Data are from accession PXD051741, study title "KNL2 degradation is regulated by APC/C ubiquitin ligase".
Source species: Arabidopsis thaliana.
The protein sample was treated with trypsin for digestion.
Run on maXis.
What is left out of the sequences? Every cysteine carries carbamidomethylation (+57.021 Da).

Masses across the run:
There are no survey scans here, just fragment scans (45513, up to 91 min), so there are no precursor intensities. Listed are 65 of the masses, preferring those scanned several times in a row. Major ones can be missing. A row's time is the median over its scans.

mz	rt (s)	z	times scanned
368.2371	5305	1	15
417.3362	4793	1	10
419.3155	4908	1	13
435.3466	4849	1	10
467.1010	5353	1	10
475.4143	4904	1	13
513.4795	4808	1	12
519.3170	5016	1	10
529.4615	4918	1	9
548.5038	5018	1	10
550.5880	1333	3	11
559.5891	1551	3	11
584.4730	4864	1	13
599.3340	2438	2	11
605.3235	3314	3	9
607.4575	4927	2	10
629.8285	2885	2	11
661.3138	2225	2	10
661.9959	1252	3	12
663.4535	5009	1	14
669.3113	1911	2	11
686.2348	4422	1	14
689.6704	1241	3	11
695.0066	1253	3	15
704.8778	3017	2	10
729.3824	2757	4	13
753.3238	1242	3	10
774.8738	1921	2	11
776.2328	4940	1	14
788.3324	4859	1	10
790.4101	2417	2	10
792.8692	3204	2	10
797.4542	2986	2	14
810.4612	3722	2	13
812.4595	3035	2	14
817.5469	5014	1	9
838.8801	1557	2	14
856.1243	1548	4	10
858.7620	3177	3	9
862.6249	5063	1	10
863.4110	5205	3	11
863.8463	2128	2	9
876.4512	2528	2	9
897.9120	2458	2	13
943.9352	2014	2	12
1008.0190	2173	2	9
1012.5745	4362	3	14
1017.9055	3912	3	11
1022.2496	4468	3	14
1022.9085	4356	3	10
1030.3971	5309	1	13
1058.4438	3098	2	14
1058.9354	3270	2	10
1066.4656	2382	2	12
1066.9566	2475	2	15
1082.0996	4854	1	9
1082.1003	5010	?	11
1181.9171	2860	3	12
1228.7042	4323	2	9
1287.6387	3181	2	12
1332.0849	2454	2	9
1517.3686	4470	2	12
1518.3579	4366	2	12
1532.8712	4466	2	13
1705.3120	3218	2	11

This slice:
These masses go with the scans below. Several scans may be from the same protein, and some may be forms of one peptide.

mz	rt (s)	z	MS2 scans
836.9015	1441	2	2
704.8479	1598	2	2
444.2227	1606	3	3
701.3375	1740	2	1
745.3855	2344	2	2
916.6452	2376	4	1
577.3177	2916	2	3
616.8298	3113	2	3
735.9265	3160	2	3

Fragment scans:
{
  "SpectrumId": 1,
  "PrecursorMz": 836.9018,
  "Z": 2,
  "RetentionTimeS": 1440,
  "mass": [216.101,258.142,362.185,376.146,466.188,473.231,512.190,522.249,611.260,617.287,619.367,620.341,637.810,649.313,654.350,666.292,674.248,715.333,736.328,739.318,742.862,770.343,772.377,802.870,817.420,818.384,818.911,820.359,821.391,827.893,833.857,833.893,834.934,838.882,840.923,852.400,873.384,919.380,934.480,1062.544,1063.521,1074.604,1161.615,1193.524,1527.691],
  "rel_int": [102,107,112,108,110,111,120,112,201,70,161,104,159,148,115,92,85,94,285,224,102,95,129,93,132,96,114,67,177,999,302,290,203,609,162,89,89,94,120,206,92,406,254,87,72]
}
Best match: ENMHVQLTQQTSEK
Estimated confidence: 0.90
Competing matches: nothing close
Source protein: Probable galacturonosyltransferase 4 (GAUT4, Q93ZX7)
Peak labels: [(821.39, "y7"), (934.48, "y8 +L"), (1062.54, "y9 +Q"), (1161.62, "y10 +V"), (772.38, "y13++ +NMH"), (512.19, "b4"), (611.26, "b5 +V"), (739.32, "b6 +Q"), (852.40, "b7 +L"), (258.14, "y2-H2O"), (827.89, "p-H2O++")]

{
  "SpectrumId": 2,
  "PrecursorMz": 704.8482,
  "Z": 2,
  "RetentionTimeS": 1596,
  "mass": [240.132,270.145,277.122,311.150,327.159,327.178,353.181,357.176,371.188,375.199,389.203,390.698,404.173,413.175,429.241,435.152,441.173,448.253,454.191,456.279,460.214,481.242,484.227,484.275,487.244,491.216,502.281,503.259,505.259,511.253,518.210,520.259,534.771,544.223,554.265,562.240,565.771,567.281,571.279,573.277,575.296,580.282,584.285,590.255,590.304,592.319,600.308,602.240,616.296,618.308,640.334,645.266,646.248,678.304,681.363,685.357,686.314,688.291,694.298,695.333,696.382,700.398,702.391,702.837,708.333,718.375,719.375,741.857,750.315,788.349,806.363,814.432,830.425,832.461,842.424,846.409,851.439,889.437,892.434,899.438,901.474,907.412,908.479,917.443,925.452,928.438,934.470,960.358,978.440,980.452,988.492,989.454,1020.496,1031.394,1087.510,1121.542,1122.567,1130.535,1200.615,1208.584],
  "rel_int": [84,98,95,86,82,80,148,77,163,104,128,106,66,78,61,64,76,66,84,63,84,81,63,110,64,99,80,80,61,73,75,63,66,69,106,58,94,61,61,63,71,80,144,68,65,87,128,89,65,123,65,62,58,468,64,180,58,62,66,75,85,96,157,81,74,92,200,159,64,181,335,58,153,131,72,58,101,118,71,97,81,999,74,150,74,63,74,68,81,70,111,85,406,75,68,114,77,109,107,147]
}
Best match: SLSTITQSSEEAR
Estimated confidence: 0.99
Competing matches: nothing close
Source protein: DEUBAD domain-containing protein (AXX17_At3g39690, A0A178VGC6)
Peak labels: [(375.20, "y3 +EAR"), (678.30, "y6 +SSE"), (806.36, "y7 +Q"), (907.41, "y8 +T"), (1020.50, "y9 +I"), (1121.54, "y10 +T"), (1208.58, "y11 +S"), (389.20, "b4"), (788.35, "y7-H2O"), (270.15, "b3-H2O"), (371.19, "b4-H2O"), (484.28, "b5-H2O")]

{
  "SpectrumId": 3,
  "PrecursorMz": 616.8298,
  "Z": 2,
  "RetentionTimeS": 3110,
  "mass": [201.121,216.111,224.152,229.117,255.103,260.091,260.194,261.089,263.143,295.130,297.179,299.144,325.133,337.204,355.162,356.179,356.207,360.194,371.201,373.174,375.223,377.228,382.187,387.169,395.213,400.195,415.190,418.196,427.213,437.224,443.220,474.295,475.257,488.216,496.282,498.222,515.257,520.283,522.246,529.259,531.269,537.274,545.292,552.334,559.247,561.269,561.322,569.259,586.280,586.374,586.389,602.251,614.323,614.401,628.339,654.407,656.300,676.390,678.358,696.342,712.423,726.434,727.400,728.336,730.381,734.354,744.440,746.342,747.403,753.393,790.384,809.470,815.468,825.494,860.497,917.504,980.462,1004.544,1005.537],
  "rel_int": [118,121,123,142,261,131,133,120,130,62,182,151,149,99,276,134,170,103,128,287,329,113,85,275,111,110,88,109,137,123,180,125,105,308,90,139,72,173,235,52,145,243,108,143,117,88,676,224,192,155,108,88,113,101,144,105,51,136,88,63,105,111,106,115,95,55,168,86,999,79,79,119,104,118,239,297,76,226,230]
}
Best match: DLSGLWSVDLK
Estimated confidence: 0.99
Competing matches: nothing close
Source protein: Probable galacturonosyltransferase 4 (GAUT4, Q93ZX7)
Peak labels: [(260.19, "y2 +LK"), (375.22, "y3 +D"), (474.30, "y4 +V"), (561.32, "y5 +S"), (747.40, "y6 +W"), (860.50, "y7 +L"), (917.50, "y8 +G"), (1004.54, "y9 +S"), (229.12, "b2 +DL"), (373.17, "b4 +SG"), (730.38, "y6-NH3"), (355.16, "b4-H2O"), (201.12, "a2"), (488.22, "WSVD internal")]

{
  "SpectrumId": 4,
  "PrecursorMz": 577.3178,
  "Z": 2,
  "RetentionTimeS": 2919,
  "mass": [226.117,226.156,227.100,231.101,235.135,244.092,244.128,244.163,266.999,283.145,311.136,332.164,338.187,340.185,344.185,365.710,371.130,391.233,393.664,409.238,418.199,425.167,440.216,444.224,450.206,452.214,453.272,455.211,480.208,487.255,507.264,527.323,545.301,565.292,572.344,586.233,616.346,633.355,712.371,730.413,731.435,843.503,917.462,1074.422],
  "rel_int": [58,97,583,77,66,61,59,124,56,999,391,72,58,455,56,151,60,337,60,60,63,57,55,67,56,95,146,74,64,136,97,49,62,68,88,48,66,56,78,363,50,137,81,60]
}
Best match: FYLPEIFPK
Estimated confidence: 0.90
Competing matches: nothing close
Source protein: Probable galacturonosyltransferase 4 (GAUT4, Q93ZX7)
Peak labels: [(244.16, "y2 +PK"), (391.23, "y3 +F"), (633.36, "y5 +EI"), (730.41, "y6 +P"), (365.71, "y6++"), (843.50, "y7 +L"), (311.14, "b2 +FY"), (226.16, "y2-H2O"), (616.35, "y5-NH3"), (283.15, "a2"), (227.10, "PE internal"), (340.19, "LPE internal"), (453.27, "LPEI internal"), (487.26, "PEIF internal")]

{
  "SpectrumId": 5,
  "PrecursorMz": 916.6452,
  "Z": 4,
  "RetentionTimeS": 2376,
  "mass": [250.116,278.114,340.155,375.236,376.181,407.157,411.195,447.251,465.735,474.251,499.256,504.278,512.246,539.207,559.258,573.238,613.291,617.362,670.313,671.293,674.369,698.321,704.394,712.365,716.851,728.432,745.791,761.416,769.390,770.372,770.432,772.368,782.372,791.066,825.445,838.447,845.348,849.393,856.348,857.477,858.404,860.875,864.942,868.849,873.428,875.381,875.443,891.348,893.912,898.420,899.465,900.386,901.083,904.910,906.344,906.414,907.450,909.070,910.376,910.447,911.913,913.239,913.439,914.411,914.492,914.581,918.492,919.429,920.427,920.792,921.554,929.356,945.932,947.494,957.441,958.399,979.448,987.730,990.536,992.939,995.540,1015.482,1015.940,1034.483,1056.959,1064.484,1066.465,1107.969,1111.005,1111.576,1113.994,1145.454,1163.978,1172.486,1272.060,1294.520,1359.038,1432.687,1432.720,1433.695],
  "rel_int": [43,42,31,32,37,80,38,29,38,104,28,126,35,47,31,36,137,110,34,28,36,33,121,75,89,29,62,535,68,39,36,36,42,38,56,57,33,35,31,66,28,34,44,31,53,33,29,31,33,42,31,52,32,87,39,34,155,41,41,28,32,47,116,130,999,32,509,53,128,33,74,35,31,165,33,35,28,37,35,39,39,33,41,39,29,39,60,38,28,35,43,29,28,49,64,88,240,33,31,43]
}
Best match: GESSDKAPEEDPVQEKEEDDEDEEWGSLESLR
Estimated confidence: 0.90
Competing matches: nothing close
Source protein: Protein TIC110, chloroplastic (TIC110, Q8LPR9)
Peak labels: [(375.24, "y3 +SLR"), (504.28, "y4 +E"), (617.36, "y5 +L"), (704.39, "y6 +S"), (761.42, "y7 +G"), (947.49, "y8 +W"), (474.25, "y8++"), (1145.45, "b11"), (573.24, "b11++"), (671.29, "b13++ +PV"), (992.94, "b18++"), (1107.97, "b20++ +DD"), (1172.49, "b21++ +E"), (1294.52, "b23++ +DE"), (1359.04, "b24++ +E"), (465.74, "y8-NH3++"), (1163.98, "b21-NH3++")]

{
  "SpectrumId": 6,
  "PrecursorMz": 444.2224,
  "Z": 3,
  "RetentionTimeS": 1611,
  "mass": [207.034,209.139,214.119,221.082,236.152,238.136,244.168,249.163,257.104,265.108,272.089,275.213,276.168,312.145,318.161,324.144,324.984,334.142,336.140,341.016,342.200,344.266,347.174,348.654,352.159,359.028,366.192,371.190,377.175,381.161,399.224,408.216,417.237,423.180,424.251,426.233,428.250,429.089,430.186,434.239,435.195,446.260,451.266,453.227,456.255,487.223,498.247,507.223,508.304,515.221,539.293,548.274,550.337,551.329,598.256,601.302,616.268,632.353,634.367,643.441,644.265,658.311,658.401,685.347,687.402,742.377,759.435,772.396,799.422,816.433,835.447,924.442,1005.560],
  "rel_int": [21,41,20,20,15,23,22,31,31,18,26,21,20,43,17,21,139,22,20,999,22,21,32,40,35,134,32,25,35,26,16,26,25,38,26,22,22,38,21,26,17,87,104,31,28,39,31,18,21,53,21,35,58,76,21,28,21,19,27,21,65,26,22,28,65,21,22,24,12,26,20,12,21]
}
Best match: HVDYEHVYLR
Estimated confidence: 0.90
Competing matches: nothing close
Source protein: Probable galacturonosyltransferase 4 (GAUT4, Q93ZX7)
Peak labels: [(451.27, "y3 +YLR"), (550.34, "y4 +V"), (687.40, "y5 +H"), (816.43, "y6 +E"), (352.16, "b3 +HVD"), (515.22, "b4 +Y"), (644.27, "b5 +E"), (434.24, "y3-NH3"), (209.14, "a2"), (616.27, "a5")]

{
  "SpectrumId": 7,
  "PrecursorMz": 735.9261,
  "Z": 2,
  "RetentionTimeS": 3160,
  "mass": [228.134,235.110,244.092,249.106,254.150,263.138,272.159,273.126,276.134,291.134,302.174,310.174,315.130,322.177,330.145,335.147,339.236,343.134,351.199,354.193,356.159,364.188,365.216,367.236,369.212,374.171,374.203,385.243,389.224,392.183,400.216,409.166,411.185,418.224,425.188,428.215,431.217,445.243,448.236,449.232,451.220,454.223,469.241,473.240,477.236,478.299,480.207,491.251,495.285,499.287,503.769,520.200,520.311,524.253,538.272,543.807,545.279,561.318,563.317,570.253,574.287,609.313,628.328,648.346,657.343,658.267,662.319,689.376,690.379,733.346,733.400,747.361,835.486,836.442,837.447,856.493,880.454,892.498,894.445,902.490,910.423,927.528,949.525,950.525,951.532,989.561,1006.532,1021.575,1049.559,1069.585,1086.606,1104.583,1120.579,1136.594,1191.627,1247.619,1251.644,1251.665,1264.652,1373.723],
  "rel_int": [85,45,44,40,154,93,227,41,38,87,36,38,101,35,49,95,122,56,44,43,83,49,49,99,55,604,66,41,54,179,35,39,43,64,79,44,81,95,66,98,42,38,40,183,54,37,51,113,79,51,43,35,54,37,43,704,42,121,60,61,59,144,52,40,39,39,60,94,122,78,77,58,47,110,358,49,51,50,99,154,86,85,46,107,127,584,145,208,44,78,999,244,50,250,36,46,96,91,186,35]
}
Best match: LGTLPPGLITFWR
Estimated confidence: 0.99
Competing matches: nothing close
Source protein: Probable galacturonosyltransferase 4 (GAUT4, Q93ZX7)
Peak labels: [(609.31, "y4"), (835.49, "y6 +LI"), (892.50, "y7 +G"), (989.56, "y8 +P"), (495.29, "y8++"), (1086.61, "y9 +P"), (543.81, "y9++"), (272.16, "b3 +LGT"), (385.24, "b4 +L"), (1069.59, "y9-NH3"), (254.15, "b3-H2O"), (367.24, "b4-H2O"), (365.22, "LPPG internal"), (369.21, "GTLP internal"), (478.30, "PPGLI internal")]

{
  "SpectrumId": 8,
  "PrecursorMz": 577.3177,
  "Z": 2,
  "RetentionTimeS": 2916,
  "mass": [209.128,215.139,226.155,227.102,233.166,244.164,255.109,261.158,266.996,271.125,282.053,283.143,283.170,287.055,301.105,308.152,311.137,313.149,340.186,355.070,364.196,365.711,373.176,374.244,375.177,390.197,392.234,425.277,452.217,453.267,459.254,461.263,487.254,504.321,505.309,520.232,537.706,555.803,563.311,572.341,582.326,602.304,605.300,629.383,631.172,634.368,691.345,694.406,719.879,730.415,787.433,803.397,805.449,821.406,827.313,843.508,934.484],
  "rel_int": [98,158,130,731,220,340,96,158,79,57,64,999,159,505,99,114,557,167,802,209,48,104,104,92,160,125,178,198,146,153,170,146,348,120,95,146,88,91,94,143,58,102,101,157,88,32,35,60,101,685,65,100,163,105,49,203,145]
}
The same precursor as scan 4 and at about the same time. Recurring here: that scan's b2, y2, y6, y6++ and y7.
Best match: FYLPEIFPK
Estimated confidence: 0.95
Competing matches: nothing close
Source protein: Probable galacturonosyltransferase 4 (GAUT4, Q93ZX7)
Peak labels: [(244.16, "y2 +PK"), (504.32, "y4 +IF"), (730.42, "y6 +PE"), (365.71, "y6++"), (843.51, "y7 +L"), (311.14, "b2 +FY"), (226.16, "y2-H2O"), (283.14, "a2"), (340.19, "LPE internal"), (487.25, "PEIF internal")]

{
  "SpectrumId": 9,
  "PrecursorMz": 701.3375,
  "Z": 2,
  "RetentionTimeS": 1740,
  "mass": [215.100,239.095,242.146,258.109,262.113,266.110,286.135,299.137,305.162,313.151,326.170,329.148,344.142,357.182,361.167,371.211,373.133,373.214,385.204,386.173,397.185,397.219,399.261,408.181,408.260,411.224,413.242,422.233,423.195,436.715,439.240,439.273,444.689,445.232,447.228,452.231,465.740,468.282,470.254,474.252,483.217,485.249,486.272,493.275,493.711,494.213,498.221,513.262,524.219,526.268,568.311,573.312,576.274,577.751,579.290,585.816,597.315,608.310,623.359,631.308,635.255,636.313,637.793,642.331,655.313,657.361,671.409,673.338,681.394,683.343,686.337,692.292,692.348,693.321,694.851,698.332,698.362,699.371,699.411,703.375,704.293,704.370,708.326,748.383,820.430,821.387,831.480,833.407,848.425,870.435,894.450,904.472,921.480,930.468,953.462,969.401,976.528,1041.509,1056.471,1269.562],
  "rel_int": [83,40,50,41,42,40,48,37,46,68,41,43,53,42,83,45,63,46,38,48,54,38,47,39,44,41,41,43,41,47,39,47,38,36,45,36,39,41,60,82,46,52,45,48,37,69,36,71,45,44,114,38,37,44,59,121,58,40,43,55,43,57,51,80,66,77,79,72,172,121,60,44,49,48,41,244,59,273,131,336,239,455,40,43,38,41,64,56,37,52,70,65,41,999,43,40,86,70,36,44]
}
Best match: VDEQPEPNAFGAK
Estimated confidence: 0.99
Competing matches: nothing close
Source protein: Probable galacturonosyltransferase 4 (GAUT4, Q93ZX7)
Peak labels: [(422.23, "y4"), (493.28, "y5 +A"), (704.37, "y7 +PN"), (833.41, "y8 +E"), (930.47, "y9 +P"), (465.74, "y9++"), (215.10, "b2 +VD"), (344.14, "b3 +E"), (1041.51, "y10-NH3"), (373.13, "DEQ internal")]

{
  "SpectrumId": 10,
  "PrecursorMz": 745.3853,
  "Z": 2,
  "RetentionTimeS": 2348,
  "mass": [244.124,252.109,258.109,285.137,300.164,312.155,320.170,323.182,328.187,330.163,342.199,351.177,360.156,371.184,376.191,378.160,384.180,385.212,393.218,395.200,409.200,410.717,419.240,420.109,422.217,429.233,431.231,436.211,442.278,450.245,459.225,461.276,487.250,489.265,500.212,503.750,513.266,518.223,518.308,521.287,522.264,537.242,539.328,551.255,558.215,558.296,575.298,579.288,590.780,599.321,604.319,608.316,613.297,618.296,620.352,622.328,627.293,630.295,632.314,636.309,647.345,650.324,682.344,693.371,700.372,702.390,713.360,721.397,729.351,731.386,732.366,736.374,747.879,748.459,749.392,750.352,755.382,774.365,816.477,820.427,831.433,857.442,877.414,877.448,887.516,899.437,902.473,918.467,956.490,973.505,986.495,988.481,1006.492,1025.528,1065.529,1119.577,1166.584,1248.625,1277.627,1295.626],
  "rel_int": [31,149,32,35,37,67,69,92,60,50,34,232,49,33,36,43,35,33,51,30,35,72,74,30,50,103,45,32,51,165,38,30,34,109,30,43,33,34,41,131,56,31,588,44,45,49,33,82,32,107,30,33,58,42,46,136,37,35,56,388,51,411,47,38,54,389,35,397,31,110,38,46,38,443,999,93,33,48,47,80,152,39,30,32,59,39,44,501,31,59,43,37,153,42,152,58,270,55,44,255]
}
Best match: no peptide assigned

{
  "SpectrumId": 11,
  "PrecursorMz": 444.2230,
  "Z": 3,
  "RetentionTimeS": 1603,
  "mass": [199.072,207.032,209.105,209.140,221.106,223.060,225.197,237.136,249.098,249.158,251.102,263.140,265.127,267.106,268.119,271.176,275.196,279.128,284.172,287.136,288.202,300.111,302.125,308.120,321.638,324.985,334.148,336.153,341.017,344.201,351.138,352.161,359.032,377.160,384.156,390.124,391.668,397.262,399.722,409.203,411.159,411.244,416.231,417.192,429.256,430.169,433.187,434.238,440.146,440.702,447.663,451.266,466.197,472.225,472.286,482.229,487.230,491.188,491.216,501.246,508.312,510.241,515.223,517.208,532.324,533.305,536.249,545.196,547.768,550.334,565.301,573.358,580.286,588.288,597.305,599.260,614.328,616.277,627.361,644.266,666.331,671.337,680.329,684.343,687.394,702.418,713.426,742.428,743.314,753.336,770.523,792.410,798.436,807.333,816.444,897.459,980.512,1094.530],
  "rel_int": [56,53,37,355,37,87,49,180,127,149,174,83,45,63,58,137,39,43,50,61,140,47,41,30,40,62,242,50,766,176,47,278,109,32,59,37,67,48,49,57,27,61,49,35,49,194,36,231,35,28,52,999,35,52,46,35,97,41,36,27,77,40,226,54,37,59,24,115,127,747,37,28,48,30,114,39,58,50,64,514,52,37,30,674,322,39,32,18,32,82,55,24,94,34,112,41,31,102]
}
Same precursor as scan 6 and at about the same time. Shared peaks include scan 6's b3, b4, b5, y3, y4, y5 and y6.
Best match: HVDYEHVYLR
Estimated confidence: 0.99
Competing matches: nothing close
Source protein: Probable galacturonosyltransferase 4 (GAUT4, Q93ZX7)
Peak labels: [(288.20, "y2 +LR"), (451.27, "y3 +Y"), (550.33, "y4 +V"), (687.39, "y5 +H"), (344.20, "y5++"), (816.44, "y6 +E"), (1094.53, "y8 +DY"), (547.77, "y8++"), (597.31, "y9++ +V"), (237.14, "b2 +HV"), (352.16, "b3 +D"), (515.22, "b4 +Y"), (644.27, "b5 +E"), (440.70, "b7++ +HV"), (271.18, "y2-NH3"), (434.24, "y3-NH3"), (532.32, "y4-H2O"), (533.31, "y4-NH3"), (798.44, "y6-H2O"), (399.72, "y6-H2O++"), (588.29, "y9-H2O++"), (334.15, "b3-H2O"), (209.14, "a2"), (487.23, "a4"), (616.28, "a5"), (263.14, "VY internal"), (430.17, "YEH internal"), (545.20, "DYEH internal")]

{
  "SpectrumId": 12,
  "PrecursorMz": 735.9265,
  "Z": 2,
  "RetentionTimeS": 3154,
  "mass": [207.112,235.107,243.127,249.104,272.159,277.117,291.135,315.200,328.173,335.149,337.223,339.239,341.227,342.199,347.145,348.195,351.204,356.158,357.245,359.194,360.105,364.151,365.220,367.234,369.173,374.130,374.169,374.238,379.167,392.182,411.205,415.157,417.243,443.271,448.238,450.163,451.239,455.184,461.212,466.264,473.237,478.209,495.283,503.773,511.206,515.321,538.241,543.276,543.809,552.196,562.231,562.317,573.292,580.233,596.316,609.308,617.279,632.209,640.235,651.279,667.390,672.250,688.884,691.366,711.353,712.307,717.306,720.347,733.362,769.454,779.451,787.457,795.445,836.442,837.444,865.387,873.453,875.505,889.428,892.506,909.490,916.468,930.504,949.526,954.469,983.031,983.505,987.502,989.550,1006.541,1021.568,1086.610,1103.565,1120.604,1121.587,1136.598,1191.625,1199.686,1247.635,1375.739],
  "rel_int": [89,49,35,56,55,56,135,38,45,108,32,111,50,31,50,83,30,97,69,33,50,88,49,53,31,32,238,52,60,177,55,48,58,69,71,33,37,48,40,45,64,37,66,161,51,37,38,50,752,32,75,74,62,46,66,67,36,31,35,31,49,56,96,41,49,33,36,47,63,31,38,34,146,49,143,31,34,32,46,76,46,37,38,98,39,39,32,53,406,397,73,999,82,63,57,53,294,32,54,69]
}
Same precursor as scan 7 and at about the same time. Shared peaks include scan 7's b3, y4, y7, y8, y8++, y9 and y9++.
Best match: LGTLPPGLITFWR
Estimated confidence: 0.90
Competing matches: nothing close
Source protein: Probable galacturonosyltransferase 4 (GAUT4, Q93ZX7)
Peak labels: [(609.31, "y4"), (892.51, "y7 +GLI"), (989.55, "y8 +P"), (495.28, "y8++"), (1086.61, "y9 +P"), (543.81, "y9++"), (1199.69, "y10 +L"), (272.16, "b3 +LGT"), (367.23, "b4-H2O"), (365.22, "LPPG internal")]

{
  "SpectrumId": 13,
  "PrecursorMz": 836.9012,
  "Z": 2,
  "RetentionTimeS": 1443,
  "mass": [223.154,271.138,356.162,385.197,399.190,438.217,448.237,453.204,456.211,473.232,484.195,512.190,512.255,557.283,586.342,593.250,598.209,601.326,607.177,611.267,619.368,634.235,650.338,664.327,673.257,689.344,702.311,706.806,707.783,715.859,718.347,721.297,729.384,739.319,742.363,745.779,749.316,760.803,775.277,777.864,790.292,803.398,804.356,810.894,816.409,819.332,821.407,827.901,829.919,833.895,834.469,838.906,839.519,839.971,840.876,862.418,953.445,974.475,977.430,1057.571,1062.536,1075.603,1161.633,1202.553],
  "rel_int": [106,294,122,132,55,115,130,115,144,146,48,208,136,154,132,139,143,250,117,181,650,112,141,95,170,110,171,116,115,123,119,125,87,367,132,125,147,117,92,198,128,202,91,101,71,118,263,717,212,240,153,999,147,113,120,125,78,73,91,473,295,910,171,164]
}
The same precursor as scan 1 and at about the same time. The peaks in common include scan 1's b4, b5, b6, y7, y9 and y10.
Best match: ENMHVQLTQQTSEK
Estimated confidence: 0.90
Competing matches: nothing close
Source protein: Probable galacturonosyltransferase 4 (GAUT4, Q93ZX7)
Peak labels: [(821.41, "y7"), (1062.54, "y9 +QL"), (1161.63, "y10 +V"), (512.19, "b4"), (611.27, "b5 +V"), (739.32, "b6 +Q"), (953.45, "b8 +LT"), (803.40, "y7-H2O"), (593.25, "b5-H2O"), (721.30, "b6-H2O"), (484.20, "a4"), (827.90, "p-H2O++")]

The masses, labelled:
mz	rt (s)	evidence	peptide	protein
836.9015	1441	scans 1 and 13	ENMHVQLTQQTSEK	GAUT4
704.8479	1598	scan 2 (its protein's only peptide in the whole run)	SLSTITQSSEEAR	DEUBAD domain-containing protein (A0A178VGC6) (rests on one peptide)
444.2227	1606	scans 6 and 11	HVDYEHVYLR	GAUT4
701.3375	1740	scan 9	VDEQPEPNAFGAK	GAUT4
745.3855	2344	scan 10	unlabelled	-
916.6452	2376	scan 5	GESSDKAPEEDPVQEKEEDDEDEEWGSLESLR	TIC110
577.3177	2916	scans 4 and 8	FYLPEIFPK	GAUT4
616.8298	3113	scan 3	DLSGLWSVDLK	GAUT4
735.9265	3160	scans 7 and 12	LGTLPPGLITFWR	GAUT4

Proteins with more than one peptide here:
- Scans 1, 3, 4, 6, 7, 8, 9, 11, 12 and 13: 6 peptides of Probable galacturonosyltransferase 4 (GAUT4, Q93ZX7). These scans cover residues 123-149, 425-433, 449-459, 534-546 and 601-610 of its 616 residues.